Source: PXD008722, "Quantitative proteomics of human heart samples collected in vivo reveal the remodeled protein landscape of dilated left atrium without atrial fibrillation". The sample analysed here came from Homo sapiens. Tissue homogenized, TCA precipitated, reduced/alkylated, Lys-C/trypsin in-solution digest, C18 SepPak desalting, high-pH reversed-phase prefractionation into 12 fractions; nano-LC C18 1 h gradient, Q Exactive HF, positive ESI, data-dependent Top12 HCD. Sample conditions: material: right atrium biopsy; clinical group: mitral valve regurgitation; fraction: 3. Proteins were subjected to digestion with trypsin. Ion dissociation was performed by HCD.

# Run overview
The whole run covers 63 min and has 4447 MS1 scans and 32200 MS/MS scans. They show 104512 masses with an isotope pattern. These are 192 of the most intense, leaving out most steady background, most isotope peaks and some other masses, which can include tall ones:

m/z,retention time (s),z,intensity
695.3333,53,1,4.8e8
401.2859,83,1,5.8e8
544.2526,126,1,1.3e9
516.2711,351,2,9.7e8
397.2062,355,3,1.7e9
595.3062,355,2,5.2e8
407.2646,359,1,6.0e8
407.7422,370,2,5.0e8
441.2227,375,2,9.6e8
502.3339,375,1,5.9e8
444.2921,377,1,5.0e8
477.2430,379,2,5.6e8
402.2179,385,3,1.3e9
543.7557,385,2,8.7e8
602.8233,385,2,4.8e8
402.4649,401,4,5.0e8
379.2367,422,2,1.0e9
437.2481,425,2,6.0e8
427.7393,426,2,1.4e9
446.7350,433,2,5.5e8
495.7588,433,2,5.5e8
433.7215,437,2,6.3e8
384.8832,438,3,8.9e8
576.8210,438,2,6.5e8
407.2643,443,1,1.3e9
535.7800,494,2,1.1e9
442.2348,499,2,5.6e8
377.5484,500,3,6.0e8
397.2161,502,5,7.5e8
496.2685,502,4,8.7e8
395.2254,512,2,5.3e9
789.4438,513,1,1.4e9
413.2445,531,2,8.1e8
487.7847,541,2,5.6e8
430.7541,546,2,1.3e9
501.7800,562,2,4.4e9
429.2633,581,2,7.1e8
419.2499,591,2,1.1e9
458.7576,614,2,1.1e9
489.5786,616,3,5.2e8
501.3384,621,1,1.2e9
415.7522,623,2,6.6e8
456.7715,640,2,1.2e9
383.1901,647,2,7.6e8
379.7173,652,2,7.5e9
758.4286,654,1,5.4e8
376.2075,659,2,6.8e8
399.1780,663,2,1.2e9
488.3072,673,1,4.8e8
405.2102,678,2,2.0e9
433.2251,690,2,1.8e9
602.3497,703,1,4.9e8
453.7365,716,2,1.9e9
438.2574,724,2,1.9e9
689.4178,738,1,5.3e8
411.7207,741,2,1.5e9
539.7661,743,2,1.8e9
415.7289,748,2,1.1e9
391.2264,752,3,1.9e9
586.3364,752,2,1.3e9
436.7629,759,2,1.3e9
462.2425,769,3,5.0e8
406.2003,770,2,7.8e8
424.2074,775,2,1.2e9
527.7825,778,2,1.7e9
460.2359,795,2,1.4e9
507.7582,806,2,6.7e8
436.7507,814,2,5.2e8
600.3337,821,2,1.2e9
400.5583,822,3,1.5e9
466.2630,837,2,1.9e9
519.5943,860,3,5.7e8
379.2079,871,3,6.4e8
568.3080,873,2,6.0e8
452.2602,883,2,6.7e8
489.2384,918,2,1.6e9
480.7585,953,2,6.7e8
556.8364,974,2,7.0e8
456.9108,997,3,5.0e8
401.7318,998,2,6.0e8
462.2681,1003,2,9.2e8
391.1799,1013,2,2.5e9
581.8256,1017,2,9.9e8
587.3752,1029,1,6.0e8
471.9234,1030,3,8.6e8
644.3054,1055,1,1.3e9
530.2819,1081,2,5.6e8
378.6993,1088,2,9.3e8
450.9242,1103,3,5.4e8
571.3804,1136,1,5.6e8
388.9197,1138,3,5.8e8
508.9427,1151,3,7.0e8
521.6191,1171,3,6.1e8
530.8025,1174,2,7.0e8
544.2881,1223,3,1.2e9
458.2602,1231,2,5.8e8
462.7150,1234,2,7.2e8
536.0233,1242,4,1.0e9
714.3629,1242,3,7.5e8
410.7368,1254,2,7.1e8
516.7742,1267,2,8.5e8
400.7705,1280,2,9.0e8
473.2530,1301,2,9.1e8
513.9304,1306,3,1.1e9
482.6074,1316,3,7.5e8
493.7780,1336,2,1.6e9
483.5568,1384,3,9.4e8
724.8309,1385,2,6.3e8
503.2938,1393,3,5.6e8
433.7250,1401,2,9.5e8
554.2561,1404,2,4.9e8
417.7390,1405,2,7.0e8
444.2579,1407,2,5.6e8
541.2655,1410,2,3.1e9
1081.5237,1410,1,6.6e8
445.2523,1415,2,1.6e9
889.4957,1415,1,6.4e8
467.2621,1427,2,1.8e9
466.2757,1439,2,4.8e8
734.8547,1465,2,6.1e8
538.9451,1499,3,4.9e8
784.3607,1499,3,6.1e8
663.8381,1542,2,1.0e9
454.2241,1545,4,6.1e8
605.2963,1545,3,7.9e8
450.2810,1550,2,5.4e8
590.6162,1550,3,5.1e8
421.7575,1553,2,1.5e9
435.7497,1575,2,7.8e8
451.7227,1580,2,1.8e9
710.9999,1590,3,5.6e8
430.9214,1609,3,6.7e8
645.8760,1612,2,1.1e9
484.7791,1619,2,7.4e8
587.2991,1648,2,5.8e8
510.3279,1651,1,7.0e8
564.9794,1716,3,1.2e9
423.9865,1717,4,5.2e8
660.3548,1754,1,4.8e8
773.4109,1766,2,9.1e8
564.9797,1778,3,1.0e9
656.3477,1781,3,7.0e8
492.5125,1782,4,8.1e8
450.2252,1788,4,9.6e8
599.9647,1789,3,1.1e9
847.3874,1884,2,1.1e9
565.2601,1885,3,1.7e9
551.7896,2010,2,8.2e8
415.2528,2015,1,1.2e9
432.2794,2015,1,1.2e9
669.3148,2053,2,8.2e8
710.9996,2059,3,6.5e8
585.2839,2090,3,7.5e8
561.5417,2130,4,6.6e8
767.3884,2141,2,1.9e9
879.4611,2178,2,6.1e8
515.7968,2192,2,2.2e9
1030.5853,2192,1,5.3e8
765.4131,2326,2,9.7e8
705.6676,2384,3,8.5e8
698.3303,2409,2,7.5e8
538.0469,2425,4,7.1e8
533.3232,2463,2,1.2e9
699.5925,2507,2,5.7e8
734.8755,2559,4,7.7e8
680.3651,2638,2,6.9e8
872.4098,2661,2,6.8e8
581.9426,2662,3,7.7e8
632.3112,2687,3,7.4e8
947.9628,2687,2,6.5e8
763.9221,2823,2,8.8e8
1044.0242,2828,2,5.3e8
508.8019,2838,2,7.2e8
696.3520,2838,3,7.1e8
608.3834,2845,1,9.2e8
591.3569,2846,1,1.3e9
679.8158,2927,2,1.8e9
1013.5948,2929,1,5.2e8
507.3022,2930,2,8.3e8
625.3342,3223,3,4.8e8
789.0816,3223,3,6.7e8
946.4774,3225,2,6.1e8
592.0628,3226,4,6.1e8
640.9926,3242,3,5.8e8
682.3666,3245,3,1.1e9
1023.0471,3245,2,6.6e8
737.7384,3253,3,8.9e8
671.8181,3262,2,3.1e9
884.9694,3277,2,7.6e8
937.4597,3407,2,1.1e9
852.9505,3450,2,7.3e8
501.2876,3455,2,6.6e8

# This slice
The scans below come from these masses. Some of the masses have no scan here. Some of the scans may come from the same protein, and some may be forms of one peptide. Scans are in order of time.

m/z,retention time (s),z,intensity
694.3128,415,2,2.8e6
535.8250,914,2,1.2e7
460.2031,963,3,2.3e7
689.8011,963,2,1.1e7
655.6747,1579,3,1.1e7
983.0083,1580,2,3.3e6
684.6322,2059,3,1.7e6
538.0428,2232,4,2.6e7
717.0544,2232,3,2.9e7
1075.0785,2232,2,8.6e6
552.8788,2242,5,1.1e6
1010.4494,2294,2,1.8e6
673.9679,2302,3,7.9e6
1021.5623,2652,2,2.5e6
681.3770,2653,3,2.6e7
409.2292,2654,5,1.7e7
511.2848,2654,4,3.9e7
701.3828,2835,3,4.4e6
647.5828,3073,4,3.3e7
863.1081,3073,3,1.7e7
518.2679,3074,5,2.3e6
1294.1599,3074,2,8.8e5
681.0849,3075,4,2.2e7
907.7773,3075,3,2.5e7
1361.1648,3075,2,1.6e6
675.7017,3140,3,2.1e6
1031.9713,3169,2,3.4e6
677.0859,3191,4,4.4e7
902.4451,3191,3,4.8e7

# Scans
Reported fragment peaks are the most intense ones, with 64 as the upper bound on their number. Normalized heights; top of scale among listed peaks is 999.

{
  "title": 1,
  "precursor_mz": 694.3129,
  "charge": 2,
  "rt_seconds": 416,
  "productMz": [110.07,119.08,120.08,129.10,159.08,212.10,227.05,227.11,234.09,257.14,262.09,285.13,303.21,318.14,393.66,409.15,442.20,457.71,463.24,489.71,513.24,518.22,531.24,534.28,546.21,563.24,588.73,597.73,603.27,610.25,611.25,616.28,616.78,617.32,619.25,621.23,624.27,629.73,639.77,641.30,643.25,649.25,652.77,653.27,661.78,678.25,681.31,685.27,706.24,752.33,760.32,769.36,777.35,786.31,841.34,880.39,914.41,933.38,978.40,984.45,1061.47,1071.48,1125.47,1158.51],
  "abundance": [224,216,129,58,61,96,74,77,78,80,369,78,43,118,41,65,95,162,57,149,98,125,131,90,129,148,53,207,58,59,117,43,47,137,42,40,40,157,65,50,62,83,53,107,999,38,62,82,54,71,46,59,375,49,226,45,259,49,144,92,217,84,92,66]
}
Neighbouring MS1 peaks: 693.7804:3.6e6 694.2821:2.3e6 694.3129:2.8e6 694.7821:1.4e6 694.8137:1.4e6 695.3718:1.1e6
First choice: ASASSSQQQASQHA, high, 99%
Source protein: Myomesin-1 (MYOM1, P52179)
Labelled peaks: 110.07 (immonium H), 513.24 (y5), 212.10 (b3-18), 442.20 (y4), 984.45 (y9), 1071.48 (y10), 227.11 (y2), 752.33 (y7-17), 1158.51 (y11), 159.08 (b2), 769.36 (y7), 641.30 (y6), 880.39 (y8-17), 624.27 (y6-17)

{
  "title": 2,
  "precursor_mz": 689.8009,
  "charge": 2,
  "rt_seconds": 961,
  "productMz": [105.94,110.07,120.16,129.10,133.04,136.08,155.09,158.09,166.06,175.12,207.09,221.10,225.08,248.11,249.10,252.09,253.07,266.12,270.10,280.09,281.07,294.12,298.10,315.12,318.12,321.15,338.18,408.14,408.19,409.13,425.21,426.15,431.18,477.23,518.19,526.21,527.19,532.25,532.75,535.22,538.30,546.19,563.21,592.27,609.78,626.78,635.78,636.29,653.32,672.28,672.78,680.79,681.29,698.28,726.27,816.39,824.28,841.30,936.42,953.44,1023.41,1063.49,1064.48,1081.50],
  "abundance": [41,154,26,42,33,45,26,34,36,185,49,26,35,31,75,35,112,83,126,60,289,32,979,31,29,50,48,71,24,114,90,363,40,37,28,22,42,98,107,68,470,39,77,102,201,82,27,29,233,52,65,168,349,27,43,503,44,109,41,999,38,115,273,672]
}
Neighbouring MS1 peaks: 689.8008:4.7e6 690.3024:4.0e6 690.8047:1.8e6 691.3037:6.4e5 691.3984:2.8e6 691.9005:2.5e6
First choice: C(+57.02)HQHYDLSYR, high, 99%
Source protein: Myomesin-1 (MYOM1, P52179)
Labelled peaks: 953.44 (y7), 298.10 (b2), 1081.50 (y8), 816.39 (y6), 538.30 (y4), 426.15 (b3), 681.29 (p-17^2), 1064.48 (y8-17), 653.32 (y5), 609.78 (y9^2), 175.12 (y1), 680.79 (p-18^2), 110.07 (immonium H), 270.10 (a2), 1063.49 (y8-18), 409.13 (b3-17), 841.30 (b6), 532.75 (y8-17^2), 532.25 (y8-18^2), 425.21 (y3), 266.12 (HQ internal), 563.21 (b4), 408.14 (b3-18), 535.22 (a4), 280.09 (b2-18), 321.15 (y2-17), 338.18 (y2), 136.08 (immonium Y), 824.28 (b6-17), 726.27 (b5), 936.42 (y7-17), 546.19 (b4-17), 1023.41 (b8-18), 477.23 (y7^2), 158.09 (y1-17), 133.04 (a1), 636.29 (y5-17), 698.28 (a5), 408.19 (y3-17)

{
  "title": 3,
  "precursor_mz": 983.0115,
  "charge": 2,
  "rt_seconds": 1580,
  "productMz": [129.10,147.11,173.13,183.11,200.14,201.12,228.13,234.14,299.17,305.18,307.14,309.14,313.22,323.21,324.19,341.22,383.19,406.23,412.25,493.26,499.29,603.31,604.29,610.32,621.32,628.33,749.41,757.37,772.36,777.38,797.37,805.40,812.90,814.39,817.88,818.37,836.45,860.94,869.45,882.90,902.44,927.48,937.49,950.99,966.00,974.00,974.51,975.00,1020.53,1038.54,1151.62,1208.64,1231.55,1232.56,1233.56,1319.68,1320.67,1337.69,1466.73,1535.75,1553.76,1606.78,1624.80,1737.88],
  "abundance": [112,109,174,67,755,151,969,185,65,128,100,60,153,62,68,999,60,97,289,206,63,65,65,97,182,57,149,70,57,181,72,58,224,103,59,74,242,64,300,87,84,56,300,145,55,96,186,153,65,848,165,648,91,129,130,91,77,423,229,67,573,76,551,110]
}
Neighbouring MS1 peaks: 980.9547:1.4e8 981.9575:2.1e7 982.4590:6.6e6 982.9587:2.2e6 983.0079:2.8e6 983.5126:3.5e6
First choice: NLLASEEGITTSKQSTASK, high, 99%
Source protein: Myomesin-1 (MYOM1, P52179)
Labelled peaks: 341.22 (b3), 228.13 (b2), 1038.54 (y10), 200.14 (a2), 1208.64 (y12), 1553.76 (y15), 1624.80 (y16), 1337.69 (y13), 937.49 (y9), 869.45 (y17^2), 412.25 (b4), 836.45 (y8), 1466.73 (y14), 812.90 (y16^2), 493.26 (y5), 234.14 (y2), 621.32 (y6), 777.38 (y15^2), 1151.62 (y11), 313.22 (a3), 749.41 (y7), 305.18 (y3), 129.10 (y1-18), 1737.88 (y17), 147.11 (y1), 814.39 (b8), 406.23 (y4), 610.32 (b6-18), 974.00 (p-18^2), 1319.68 (y13-18), 1320.67 (y13-17), 1606.78 (y16-18), 797.37 (b8-17), 757.37 (b7), 324.19 (b3-17), 1535.75 (y15-18), 1020.53 (y10-18), 603.31 (y6-18), 604.29 (y6-17), 499.29 (b5), 323.21 (b3-18), 628.33 (b6), 927.48 (b9)

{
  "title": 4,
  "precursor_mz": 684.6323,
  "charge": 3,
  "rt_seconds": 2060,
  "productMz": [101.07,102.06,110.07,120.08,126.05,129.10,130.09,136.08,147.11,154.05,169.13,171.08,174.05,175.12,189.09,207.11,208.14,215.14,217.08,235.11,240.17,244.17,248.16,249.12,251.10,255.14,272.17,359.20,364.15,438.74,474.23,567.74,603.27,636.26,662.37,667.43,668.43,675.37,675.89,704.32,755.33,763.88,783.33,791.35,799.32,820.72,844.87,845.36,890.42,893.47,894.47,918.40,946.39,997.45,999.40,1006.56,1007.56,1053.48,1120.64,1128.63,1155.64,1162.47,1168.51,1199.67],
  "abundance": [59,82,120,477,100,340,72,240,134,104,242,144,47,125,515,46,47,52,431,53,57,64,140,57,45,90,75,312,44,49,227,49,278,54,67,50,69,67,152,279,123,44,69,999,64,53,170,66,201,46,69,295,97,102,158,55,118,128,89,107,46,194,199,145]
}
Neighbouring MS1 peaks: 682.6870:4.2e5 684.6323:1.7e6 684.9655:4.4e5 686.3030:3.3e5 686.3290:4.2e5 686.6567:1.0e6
First choice: SEFSW(+31.99)SKDYVSTEDSPR, fairly high, 85% / none of these, very low, 15%
Source protein: Myomesin-1 (MYOM1, P52179)
Labelled peaks: 791.35 (y7), 189.09 (a2), 120.08 (immonium F), 217.08 (b2), 359.20 (y3), 918.40 (y15^2), 704.32 (y6), 603.27 (y5), 136.08 (immonium Y), 474.23 (y4), 890.42 (y8), 1168.51 (y10), 1162.47 (b9), 844.87 (y14^2), 999.40 (b8), 1053.48 (y9), 175.12 (y1), 255.14 (y2-17), 102.06 (immonium E), 272.17 (y2), 235.11 (FS internal), 207.11 (FS-28 internal), 364.15 (b3)

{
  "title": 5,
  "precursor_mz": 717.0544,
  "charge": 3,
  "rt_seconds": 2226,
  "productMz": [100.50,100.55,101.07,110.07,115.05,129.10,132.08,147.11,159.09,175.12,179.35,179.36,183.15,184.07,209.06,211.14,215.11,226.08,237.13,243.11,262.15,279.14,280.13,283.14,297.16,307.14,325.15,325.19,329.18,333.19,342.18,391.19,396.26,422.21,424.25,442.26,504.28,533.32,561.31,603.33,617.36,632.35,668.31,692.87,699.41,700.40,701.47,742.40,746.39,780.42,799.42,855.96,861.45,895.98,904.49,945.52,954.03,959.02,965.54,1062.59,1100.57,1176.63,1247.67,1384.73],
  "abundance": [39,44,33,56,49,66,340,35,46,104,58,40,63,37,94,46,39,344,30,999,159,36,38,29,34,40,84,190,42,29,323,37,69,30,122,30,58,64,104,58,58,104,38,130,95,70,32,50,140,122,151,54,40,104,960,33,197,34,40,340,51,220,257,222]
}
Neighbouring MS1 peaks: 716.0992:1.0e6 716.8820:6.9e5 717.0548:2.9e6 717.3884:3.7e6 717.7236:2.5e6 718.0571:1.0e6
First choice: NQVPINVHANPGKYIIESR, high, 99%
Source protein: Myomesin-1 (MYOM1, P52179)
Labelled peaks: 243.11 (b2), 904.49 (y16^2), 226.08 (b2-17), 1062.59 (y9), 342.18 (b3), 1247.67 (y11), 1384.73 (y12), 1176.63 (y10), 954.03 (y17^2), 325.19 (QVP internal), 262.15 (y2), 799.42 (y14^2), 692.87 (y12^2), 424.25 (VPIN internal), 780.42 (y6), 175.12 (y1), 561.31 (PINVH internal), 632.35 (PINVHA internal), 895.98 (y16-17^2), 325.15 (b3-17), 183.15 (PI-28 internal), 603.33 (y16^3), 504.28 (y4), 617.36 (y5), 110.07 (immonium H), 855.96 (y15^2), 742.40 (y13^2), 211.14 (PI internal), 965.54 (y8), 215.11 (a2), 391.19 (y3), 101.07 (immonium Q), 945.52 (y17-17^2), 237.13 (VH internal), 422.21 (NVHA internal), 283.14 (ANP internal)

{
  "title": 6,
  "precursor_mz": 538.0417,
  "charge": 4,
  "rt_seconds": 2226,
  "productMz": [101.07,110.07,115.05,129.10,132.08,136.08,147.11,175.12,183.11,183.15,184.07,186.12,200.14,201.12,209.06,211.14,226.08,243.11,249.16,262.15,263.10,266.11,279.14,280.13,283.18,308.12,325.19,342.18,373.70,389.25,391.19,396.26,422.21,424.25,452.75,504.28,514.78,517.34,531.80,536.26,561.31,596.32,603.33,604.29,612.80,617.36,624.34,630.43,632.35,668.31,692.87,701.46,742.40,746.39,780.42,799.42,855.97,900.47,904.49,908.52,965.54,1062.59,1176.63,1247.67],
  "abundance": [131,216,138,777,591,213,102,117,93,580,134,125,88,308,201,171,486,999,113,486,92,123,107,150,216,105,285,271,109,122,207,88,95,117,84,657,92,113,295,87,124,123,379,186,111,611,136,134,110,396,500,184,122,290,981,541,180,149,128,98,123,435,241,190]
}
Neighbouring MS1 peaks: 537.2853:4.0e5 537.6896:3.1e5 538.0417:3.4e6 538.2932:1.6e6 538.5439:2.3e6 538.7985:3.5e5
Same neutral mass as scan 5, in a different charge state and at about the same time. Shared peaks include that scan's y10, y11, y12^2, y13^2, y14^2, y15^2, y16^2 and y16^3.
First choice: NQVPINVHANPGKYIIESR, high, 99%
Source protein: Myomesin-1 (MYOM1, P52179)
Labelled peaks: 243.11 (b2), 780.42 (y6), 504.28 (y4), 617.36 (y5), 183.15 (PI-28 internal), 799.42 (y14^2), 692.87 (y12^2), 226.08 (b2-17), 262.15 (y2), 1062.59 (y9), 603.33 (y16^3), 531.80 (y9^2), 325.19 (QVP internal), 342.18 (b3), 1176.63 (y10), 110.07 (immonium H), 283.18 (PGK internal), 136.08 (immonium Y), 391.19 (y3), 1247.67 (y11), 855.97 (y15^2), 211.14 (PI internal), 624.34 (y11^2), 101.07 (immonium Q), 904.49 (y16^2), 186.12 (GK internal), 561.31 (PINVH internal), 965.54 (y8), 742.40 (y13^2), 424.25 (VPIN internal), 175.12 (y1), 632.35 (PINVHA internal), 908.52 (y7), 422.21 (NVHA internal), 452.75 (y16^4)

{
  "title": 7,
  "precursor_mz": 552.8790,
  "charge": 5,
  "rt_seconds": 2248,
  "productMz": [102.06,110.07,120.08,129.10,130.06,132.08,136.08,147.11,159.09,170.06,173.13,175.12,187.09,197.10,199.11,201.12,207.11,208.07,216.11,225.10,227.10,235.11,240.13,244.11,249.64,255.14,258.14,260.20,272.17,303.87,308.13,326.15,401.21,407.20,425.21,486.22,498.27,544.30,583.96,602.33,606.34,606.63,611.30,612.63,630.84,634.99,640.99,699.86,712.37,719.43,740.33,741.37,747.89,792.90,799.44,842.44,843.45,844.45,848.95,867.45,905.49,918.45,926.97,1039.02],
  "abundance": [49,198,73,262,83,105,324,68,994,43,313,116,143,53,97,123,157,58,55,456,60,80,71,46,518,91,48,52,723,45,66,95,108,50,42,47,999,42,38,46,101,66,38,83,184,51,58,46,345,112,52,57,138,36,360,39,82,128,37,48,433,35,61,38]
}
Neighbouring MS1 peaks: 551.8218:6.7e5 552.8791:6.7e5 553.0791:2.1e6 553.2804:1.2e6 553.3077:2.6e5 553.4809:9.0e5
First choice: SHTVWEKENVKLHC(+57.02)SIAGWPEPR, high, 99%
Source protein: Myomesin-1 (MYOM1, P52179)
Labelled peaks: 498.27 (y4), 159.09 (immonium W), 272.17 (y2), 249.64 (y4^2), 225.10 (b2), 173.13 (TV-28 internal), 110.07 (immonium H), 201.12 (TV internal), 175.12 (y1), 401.21 (y3), 199.11 (PE-28 internal), 326.15 (b3), 255.14 (y2-17), 612.63 (b15^3), 240.13 (EK-18 internal), 308.13 (b3-18), 227.10 (PE internal), 741.37 (y6), 216.11 (GW-28 internal), 197.10 (a2), 740.33 (b6), 407.20 (b4-18), 102.06 (immonium E), 258.14 (EK internal), 244.11 (GW internal), 425.21 (b4), 611.30 (b5), 1039.02 (b18^2), 918.45 (b15^2)

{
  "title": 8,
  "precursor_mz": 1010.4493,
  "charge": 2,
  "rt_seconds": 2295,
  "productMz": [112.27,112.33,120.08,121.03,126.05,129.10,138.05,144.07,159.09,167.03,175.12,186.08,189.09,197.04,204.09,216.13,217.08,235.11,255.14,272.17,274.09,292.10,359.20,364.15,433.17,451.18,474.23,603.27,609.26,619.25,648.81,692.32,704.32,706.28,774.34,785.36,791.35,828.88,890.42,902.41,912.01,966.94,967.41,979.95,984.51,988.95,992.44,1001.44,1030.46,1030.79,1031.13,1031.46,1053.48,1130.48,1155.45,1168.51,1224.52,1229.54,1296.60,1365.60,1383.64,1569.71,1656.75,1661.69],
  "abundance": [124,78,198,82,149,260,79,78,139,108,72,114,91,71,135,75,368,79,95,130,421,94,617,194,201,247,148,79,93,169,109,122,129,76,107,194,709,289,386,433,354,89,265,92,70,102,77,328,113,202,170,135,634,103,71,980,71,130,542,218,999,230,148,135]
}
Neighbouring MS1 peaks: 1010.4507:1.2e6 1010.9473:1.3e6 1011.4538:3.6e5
Relative to scan 4, the neutral mass is about 31.99 Da lighter. The peaks in common include that scan's y3, y4, y5, y6, y7, y8, y9 and y10. Moved by the same mass, divided by the ion's charge: that scan's b8 to 967.41, b9 to 1130.48, y14^2 to 828.88, y15^2 to 902.41.
First choice: SEFSWSKDYVSTEDSPR, high, 99%
Source protein: Myomesin-1 (MYOM1, P52179)
Labelled peaks: 1383.64 (y12), 1168.51 (y10), 791.35 (y7), 1053.48 (y9), 359.20 (y3), 1296.60 (y11), 902.41 (y15^2), 890.42 (y8), 217.08 (b2), 1001.44 (p-18^2), 828.88 (y14^2), 967.41 (b8), 451.18 (b4), 1569.71 (y13), 433.17 (b4-18), 120.08 (immonium F), 785.36 (y13^2), 364.15 (b3), 619.25 (b5-18), 1656.75 (y14), 474.23 (y4), 159.09 (immonium W), 1661.69 (b14), 1229.54 (b10), 272.17 (y2), 704.32 (y6), 692.32 (y12^2), 648.81 (y11^2), 1130.48 (b9), 255.14 (y2-17), 189.09 (a2), 966.94 (y16^2), 603.27 (y5), 235.11 (FS internal), 706.28 (b6-18), 216.13 (SK internal), 175.12 (y1)

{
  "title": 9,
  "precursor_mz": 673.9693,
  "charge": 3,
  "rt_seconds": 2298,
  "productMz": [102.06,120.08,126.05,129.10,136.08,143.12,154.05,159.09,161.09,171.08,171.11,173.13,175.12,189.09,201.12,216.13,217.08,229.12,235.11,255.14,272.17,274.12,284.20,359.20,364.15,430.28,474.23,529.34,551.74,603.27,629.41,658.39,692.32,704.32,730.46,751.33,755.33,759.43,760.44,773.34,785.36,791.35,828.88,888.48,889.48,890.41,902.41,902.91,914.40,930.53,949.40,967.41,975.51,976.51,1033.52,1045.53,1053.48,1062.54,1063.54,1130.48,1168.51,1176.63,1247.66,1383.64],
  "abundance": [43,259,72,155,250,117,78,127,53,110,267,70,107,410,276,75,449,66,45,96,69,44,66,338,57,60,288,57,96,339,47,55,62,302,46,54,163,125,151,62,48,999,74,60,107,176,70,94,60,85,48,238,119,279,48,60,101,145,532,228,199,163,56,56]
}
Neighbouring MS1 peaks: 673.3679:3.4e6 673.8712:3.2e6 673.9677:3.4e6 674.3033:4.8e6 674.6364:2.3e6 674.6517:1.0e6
Same neutral mass as scan 8, in a different charge state and at about the same time. Recurring here: scan 8's y8, y9, y10, y12, y12^2, y13^2, y14^2 and y15^2.
First choice: SEFSWSKDYVSTEDSPR, high, 99%
Source protein: Myomesin-1 (MYOM1, P52179)
Labelled peaks: 791.35 (y7), 217.08 (b2), 189.09 (a2), 603.27 (y5), 359.20 (y3), 704.32 (y6), 474.23 (y4), 120.08 (immonium F), 136.08 (immonium Y), 967.41 (b8), 1130.48 (b9), 1168.51 (y10), 890.41 (y8), 159.09 (immonium W), 175.12 (y1), 1053.48 (y9), 255.14 (y2-17), 902.91 (y15^2 13C), 216.13 (SK internal), 828.88 (y14^2), 902.41 (y15^2), 272.17 (y2), 773.34 (y7-18), 692.32 (y12^2), 364.15 (b3), 1383.64 (y12), 785.36 (y13^2), 949.40 (b8-18), 235.11 (FS internal), 274.12 (SW internal), 102.06 (immonium E)
Another precursor seems to contribute: VALSSETEVALAR (2+, m/z 673.37): 171.11 (b2), 284.20 (b3), 430.28 (y4), 529.34 (y5), 658.39 (y6), 759.43 (y7), 888.48 (y8), 975.51 (y9), 1062.54 (y10)

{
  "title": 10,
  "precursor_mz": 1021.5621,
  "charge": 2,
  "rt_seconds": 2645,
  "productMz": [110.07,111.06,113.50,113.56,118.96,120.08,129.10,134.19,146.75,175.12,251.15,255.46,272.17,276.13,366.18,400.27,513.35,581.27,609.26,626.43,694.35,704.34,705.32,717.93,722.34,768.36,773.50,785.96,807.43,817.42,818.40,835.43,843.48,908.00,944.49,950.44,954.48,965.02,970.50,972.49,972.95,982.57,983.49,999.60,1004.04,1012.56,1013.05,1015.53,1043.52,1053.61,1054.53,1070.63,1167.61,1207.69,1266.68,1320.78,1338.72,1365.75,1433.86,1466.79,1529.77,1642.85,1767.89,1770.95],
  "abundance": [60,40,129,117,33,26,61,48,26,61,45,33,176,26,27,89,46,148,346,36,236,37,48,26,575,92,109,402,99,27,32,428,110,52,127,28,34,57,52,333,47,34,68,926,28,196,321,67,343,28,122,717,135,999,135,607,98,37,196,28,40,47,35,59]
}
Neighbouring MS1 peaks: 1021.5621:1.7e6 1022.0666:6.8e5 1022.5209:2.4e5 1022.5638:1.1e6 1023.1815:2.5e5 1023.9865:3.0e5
First choice: LNEDHLLHAPEFIIKPR, high, 99%
Source protein: Myomesin-1 (MYOM1, P52179)
Labelled peaks: 1207.69 (y10), 999.60 (y8), 1070.63 (y9), 1320.78 (y11), 722.34 (b6), 835.43 (b7), 785.96 (y13^2), 609.26 (b5), 1043.52 (b9), 972.49 (b8), 1013.05 (p-17^2), 694.35 (a6), 1012.56 (p-18^2), 1433.86 (y12), 272.17 (y2), 581.27 (a5), 944.49 (a8), 843.48 (y14^2), 773.50 (y6), 807.43 (a7), 400.27 (y3), 1015.53 (a9), 175.12 (y1), 110.07 (immonium H), 1770.95 (b15), 965.02 (y16^2), 908.00 (y15^2), 705.32 (b6-17), 1642.85 (b14), 513.35 (y4), 251.15 (HL internal), 1529.77 (b13), 704.34 (b6-18), 626.43 (y5), 982.57 (y8-17), 954.48 (b8-18), 818.40 (b7-17), 1053.61 (y9-17), 817.42 (b7-18), 366.18 (DHL internal), 120.08 (immonium F)
Another precursor seems to contribute: FQGEDTVVIASKPYAFDR (2+, m/z 1022.01): 276.13 (b2), 768.36 (y6), 983.49 (y8), 1054.53 (y9), 1167.61 (y10), 1266.68 (y11), 1365.75 (y12), 1466.79 (y13), 1767.89 (y16)

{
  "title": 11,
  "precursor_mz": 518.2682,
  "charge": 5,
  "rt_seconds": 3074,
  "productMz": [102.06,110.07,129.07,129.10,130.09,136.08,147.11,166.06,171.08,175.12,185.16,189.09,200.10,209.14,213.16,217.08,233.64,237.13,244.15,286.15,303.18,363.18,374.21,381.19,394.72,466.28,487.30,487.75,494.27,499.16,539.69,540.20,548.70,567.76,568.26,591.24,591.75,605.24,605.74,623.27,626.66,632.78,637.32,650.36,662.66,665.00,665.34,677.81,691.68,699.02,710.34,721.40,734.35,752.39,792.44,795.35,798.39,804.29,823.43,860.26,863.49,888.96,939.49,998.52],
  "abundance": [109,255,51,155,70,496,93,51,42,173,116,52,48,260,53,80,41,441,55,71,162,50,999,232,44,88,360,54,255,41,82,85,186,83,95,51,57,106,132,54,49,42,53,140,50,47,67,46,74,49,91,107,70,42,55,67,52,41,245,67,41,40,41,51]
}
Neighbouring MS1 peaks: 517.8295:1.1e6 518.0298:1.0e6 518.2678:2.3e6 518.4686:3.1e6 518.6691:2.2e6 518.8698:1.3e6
First choice: HVSGITDTEEERIKEAAAYIAQR, high, 99%
Source protein: Myomesin-1 (MYOM1, P52179)
Labelled peaks: 374.21 (y3), 136.08 (immonium Y), 237.13 (b2), 487.30 (y4), 209.14 (a2), 110.07 (immonium H), 494.27 (b5), 381.19 (b4), 175.12 (y1), 303.18 (y2), 650.36 (y5), 102.06 (immonium E), 721.40 (y6), 710.34 (b7), 466.28 (a5), 217.08 (TD internal), 286.15 (y2-17), 734.35 (b13^2), 665.34 (y17^3 13C), 244.15 (y4^2), 792.44 (y7), 189.09 (TD-28 internal), 363.18 (b4-18), 626.66 (y16^3), 200.10 (AQ internal), 665.00 (y17^3), 677.81 (b12^2), 939.49 (y16^2), 888.96 (y15^2)

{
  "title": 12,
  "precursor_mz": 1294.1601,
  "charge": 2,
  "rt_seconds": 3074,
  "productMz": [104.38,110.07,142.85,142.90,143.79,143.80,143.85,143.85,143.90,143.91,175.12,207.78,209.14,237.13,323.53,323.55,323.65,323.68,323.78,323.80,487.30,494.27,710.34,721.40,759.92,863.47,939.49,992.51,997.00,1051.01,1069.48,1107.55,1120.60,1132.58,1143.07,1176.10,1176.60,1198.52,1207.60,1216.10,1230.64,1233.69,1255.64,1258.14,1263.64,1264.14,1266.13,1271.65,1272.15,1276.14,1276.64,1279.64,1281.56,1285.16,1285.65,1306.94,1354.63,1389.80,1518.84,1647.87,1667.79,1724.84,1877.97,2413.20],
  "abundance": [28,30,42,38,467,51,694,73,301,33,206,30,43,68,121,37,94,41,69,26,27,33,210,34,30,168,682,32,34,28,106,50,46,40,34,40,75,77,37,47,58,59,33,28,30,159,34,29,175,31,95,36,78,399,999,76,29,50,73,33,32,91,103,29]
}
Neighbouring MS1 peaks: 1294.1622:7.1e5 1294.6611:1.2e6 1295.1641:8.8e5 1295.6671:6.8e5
Same neutral mass as scan 11, at another charge and at about the same time. Shared peaks include that scan's b2, b5, b7, y1, y4, y6 and y16^2.
First choice: HVSGITDTEEERIKEAAAYIAQR, high, 99%
Source protein: Myomesin-1 (MYOM1, P52179)
Labelled peaks: 1285.65 (p-17^2), 939.49 (y16^2), 1285.16 (p-18^2), 710.34 (b7), 175.12 (y1), 863.47 (y8), 1069.48 (b10), 1877.97 (y16), 1724.84 (b15), 1198.52 (b11), 1176.60 (y21^2 13C), 1518.84 (y13), 237.13 (b2), 1233.69 (y11), 1107.55 (b20^2), 1389.80 (y12), 1120.60 (y10), 209.14 (a2), 1132.58 (y20^2), 1176.10 (y21^2), 997.00 (y17^2), 1143.07 (b21^2), 721.40 (y6), 494.27 (b5), 1647.87 (y14), 992.51 (y9), 759.92 (y13^2), 110.07 (immonium H), 2413.20 (b22), 1354.63 (b12), 1051.01 (b19^2), 487.30 (y4)

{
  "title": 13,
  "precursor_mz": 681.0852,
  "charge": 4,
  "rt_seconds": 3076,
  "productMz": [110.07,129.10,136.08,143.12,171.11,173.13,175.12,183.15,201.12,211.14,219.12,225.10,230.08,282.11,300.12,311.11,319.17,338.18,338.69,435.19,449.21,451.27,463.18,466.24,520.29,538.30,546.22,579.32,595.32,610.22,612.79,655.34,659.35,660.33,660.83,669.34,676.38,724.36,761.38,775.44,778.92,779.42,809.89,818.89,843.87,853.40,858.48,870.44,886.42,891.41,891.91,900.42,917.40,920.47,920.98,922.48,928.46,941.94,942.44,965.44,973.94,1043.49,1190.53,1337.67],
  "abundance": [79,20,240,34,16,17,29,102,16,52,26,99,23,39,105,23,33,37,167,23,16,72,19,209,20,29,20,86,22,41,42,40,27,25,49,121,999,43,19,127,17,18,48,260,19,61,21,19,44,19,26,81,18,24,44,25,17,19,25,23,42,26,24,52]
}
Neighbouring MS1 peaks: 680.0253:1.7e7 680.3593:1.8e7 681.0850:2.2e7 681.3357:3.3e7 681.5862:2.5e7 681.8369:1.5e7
First choice: HSLLSGEEKENLPSDYM(+15.99)VPIFSGR, high, 99%
Source protein: Myomesin-1 (MYOM1, P52179)
Labelled peaks: 676.38 (y6), 818.89 (b15^2), 136.08 (immonium Y), 466.24 (y4), 338.69 (y6^2), 775.44 (y7), 669.34 (b12^2), 300.12 (PSD internal), 183.15 (LP-28 internal), 225.10 (b2), 579.32 (y5), 900.42 (b16^2), 110.07 (immonium H), 451.27 (b4), 853.40 (b8), 211.14 (LP internal), 1337.67 (b12), 660.83 (b12-17^2), 809.89 (b15-18^2), 724.36 (b7), 612.79 (b11^2), 973.94 (b17^2), 610.22 (PSDYM(+15.99) internal), 282.11 (PSD-18 internal), 338.18 (b3), 319.17 (y3), 175.12 (y1), 538.30 (b5), 659.35 (y6-17), 891.91 (b16-17^2), 922.48 (y8), 660.33 (b12-18^2), 965.44 (b17-17^2), 311.11 (YM(+15.99) internal), 595.32 (b6), 858.48 (y8-64), 520.29 (b5-18), 463.18 (PSDY internal), 761.38 (b14^2), 891.41 (b16-18^2), 173.13 (SL-28 internal), 449.21 (y4-17), 201.12 (SL internal)

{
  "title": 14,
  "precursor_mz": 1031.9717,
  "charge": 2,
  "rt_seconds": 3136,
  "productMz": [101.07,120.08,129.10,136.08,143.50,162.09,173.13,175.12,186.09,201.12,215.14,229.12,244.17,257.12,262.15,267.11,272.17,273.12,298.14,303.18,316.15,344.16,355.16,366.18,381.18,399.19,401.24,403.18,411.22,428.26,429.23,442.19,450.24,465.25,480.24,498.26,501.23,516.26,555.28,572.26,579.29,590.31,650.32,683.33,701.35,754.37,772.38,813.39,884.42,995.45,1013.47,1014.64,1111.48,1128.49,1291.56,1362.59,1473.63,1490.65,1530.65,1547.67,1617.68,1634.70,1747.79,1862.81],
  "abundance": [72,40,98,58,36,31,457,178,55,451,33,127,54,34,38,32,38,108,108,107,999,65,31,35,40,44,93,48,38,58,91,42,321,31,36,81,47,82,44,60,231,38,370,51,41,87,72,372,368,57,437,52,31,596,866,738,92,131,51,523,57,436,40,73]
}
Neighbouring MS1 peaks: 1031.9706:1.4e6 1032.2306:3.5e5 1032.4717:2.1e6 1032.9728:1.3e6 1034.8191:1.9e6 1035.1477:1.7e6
First choice: TVDLSGQAYDEAYAEFQR, high, 99%
Source protein: Myomesin-1 (MYOM1, P52179)
Labelled peaks: 316.15 (b3), 1291.56 (y10), 1362.59 (y11), 1128.49 (y9), 1547.67 (y13), 173.13 (a2), 201.12 (b2), 1013.47 (y8), 1634.70 (y14), 813.39 (y6), 650.32 (y5), 884.42 (y7), 450.24 (y3), 579.29 (y4), 175.12 (y1), 1490.65 (y12), 229.12 (DL internal), 298.14 (b3-18), 273.12 (SGQ internal), 303.18 (y2), 401.24 (a4), 1473.63 (y12-17), 429.23 (b4), 754.37 (b8-18), 516.26 (b5), 498.26 (b5-18), 1862.81 (y16), 772.38 (b8), 101.07 (immonium Q), 344.16 (SGQA internal), 136.08 (immonium Y), 1617.68 (y14-17), 995.45 (y8-18), 186.09 (GQ internal), 683.33 (b7-18), 1530.65 (y13-17), 555.28 (b6-18), 701.35 (b7), 1747.79 (y15), 120.08 (immonium F), 411.22 (b4-18), 257.12 (GQA internal)

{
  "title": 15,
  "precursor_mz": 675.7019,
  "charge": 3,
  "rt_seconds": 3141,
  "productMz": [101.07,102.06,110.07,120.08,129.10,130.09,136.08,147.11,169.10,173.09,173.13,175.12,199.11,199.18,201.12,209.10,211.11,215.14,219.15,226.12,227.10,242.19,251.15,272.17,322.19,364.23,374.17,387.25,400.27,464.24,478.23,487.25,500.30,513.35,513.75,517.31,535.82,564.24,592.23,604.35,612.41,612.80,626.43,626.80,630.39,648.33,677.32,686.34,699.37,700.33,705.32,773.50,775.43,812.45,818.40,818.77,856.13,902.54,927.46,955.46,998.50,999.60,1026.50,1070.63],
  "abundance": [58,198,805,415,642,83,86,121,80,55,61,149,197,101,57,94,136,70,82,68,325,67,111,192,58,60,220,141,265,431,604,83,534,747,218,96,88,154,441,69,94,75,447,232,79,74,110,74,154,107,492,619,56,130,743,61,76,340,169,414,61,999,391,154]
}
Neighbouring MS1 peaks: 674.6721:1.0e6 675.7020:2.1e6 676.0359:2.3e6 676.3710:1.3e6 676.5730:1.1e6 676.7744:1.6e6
Against scan 10, this peptide measures about 17.03 Da lighter. Recurring here: scan 10's y1, y2, y3, y4, y5, y6, y8 and y9. Moved by the same mass: that scan's b5 to 592.23, b6 to 705.32, b7 to 818.40, b8 to 955.46, b9 to 1026.50.
First choice: LN(-17.03)EDHLLHAPEFIIKPR, medium, 70% / none of these, very low, 30%
Source protein: Myomesin-1 (MYOM1, P52179), if the peptide is right
Labelled peaks: 999.60 (y8), 110.07 (immonium H), 513.35 (y4), 818.40 (b7), 773.50 (y6), 478.23 (b8^2), 500.30 (y8^2), 705.32 (b6), 626.43 (y5), 592.23 (b5), 120.08 (immonium F), 955.46 (b8), 1026.50 (b9), 902.54 (y7), 227.10 (PE internal), 400.27 (y3), 626.80 (b11^2), 374.17 (PEF internal), 513.75 (b9^2), 102.06 (immonium E), 199.11 (PE-28 internal), 272.17 (y2), 927.46 (a8), 1070.63 (y9), 564.24 (a5), 175.12 (y1), 387.25 (y6^2), 211.11 (b2), 251.15 (HL internal), 677.32 (a6), 700.33 (b12^2), 209.10 (HA internal), 535.82 (y9^2), 487.25 (PEFI internal), 169.10 (AP internal), 604.35 (y10^2), 242.19 (IK internal), 998.50 (a9), 364.23 (HLL internal), 322.19 (LHA internal)

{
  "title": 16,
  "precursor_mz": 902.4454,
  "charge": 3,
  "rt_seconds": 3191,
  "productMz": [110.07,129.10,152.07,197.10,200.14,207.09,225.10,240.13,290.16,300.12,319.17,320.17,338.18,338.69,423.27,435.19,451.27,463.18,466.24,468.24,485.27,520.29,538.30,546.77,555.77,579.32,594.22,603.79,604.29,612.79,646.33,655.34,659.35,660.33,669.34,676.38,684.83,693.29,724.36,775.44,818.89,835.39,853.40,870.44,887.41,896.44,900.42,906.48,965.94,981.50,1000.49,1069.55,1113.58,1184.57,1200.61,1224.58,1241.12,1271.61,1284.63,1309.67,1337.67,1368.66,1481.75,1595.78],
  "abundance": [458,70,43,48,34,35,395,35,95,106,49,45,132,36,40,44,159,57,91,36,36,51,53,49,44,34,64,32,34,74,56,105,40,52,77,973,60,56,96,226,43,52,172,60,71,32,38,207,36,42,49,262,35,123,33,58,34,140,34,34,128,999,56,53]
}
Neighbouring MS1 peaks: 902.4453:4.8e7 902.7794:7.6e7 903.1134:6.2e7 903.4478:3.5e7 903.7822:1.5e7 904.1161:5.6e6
Relative to scan 13, this peptide measures about 16.00 Da lighter. Recurring here: that scan's b15^2, b16^2, y3, y4, y5, y6, y6^2 and y7. Shifted by that mass, divided by the ion's charge: scan 13's b17^2 to 965.94, y8 to 906.48.
First choice: HSLLSGEEKENLPSDYMVPIFSGR, high, 99%
Source protein: Myomesin-1 (MYOM1, P52179)
Labelled peaks: 1368.66 (y12), 676.38 (y6), 110.07 (immonium H), 225.10 (b2), 1069.55 (y9), 775.44 (y7), 906.48 (y8), 853.40 (b8), 451.27 (b4), 1271.61 (y11), 338.18 (b3), 1337.67 (b12), 1184.57 (y10), 300.12 (PSD internal), 724.36 (b7), 466.24 (y4), 669.34 (b12^2), 612.79 (b11^2), 594.22 (PSDYM internal), 684.83 (y12^2), 1224.58 (b11), 463.18 (PSDY internal), 693.29 (PSDYMV internal), 1481.75 (y13), 538.30 (b5), 1595.78 (y14), 660.33 (b12-18^2), 835.39 (b8-18), 520.29 (b5-18), 546.77 (b10-18^2), 319.17 (y3), 197.10 (a2), 320.17 (b3-18), 555.77 (b10^2), 818.89 (b15^2), 981.50 (b9), 423.27 (a4), 659.35 (y6-17), 900.42 (b16^2), 965.94 (b17^2), 485.27 (KENL internal), 338.69 (y6^2), 207.09 (b2-18), 1284.63 (y23^2), 604.29 (b11-17^2), 579.32 (y5), 1241.12 (y22^2), 1309.67 (a12), 603.79 (b11-18^2), 896.44 (p-18^3)

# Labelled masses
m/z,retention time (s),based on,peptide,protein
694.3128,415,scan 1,ASASSSQQQASQHA,MYOM1
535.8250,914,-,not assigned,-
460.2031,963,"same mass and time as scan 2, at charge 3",C(+57.02)HQHYDLSYR,MYOM1
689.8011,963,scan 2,C(+57.02)HQHYDLSYR,MYOM1
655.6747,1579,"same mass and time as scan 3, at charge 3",NLLASEEGITTSKQSTASK,MYOM1
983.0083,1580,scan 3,NLLASEEGITTSKQSTASK,MYOM1
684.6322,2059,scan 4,SEFSW(+31.99)SKDYVSTEDSPR,MYOM1
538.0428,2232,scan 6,NQVPINVHANPGKYIIESR,MYOM1
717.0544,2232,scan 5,NQVPINVHANPGKYIIESR,MYOM1
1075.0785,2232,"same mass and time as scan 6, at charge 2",NQVPINVHANPGKYIIESR,MYOM1
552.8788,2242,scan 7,SHTVWEKENVKLHC(+57.02)SIAGWPEPR,MYOM1
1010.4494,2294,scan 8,SEFSWSKDYVSTEDSPR,MYOM1
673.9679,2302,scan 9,SEFSWSKDYVSTEDSPR,MYOM1
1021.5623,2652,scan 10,LNEDHLLHAPEFIIKPR,MYOM1
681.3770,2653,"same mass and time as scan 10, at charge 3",LNEDHLLHAPEFIIKPR,MYOM1
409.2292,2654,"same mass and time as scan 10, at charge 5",LNEDHLLHAPEFIIKPR,MYOM1
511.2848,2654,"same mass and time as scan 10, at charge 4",LNEDHLLHAPEFIIKPR,MYOM1
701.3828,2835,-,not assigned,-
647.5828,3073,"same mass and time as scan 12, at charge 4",HVSGITDTEEERIKEAAAYIAQR,MYOM1
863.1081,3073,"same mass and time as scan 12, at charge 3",HVSGITDTEEERIKEAAAYIAQR,MYOM1
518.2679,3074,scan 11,HVSGITDTEEERIKEAAAYIAQR,MYOM1
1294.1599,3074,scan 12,HVSGITDTEEERIKEAAAYIAQR,MYOM1
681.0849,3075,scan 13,HSLLSGEEKENLPSDYM(+15.99)VPIFSGR,MYOM1
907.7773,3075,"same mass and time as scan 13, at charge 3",HSLLSGEEKENLPSDYM(+15.99)VPIFSGR,MYOM1
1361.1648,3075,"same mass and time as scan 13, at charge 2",HSLLSGEEKENLPSDYM(+15.99)VPIFSGR,MYOM1
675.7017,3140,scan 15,LN(-17.03)EDHLLHAPEFIIKPR (uncertain),"MYOM1, if the peptide is right"
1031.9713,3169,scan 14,TVDLSGQAYDEAYAEFQR,MYOM1
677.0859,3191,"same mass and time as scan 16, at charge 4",HSLLSGEEKENLPSDYMVPIFSGR,MYOM1
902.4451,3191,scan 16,HSLLSGEEKENLPSDYMVPIFSGR,MYOM1

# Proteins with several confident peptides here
- Scans 1, 2, 3, 4, 5, 6, 7, 8, 9, 10, 11, 12, 13, 14 and 16: 10 peptides of Myomesin-1 (MYOM1, P52179). These scans cover residues 9-18, 64-77, 121-144, 147-188, 268-307, 313-331, 1167-1183 and 1543-1560 of its 1685 residues. Scan 15 may belong here too.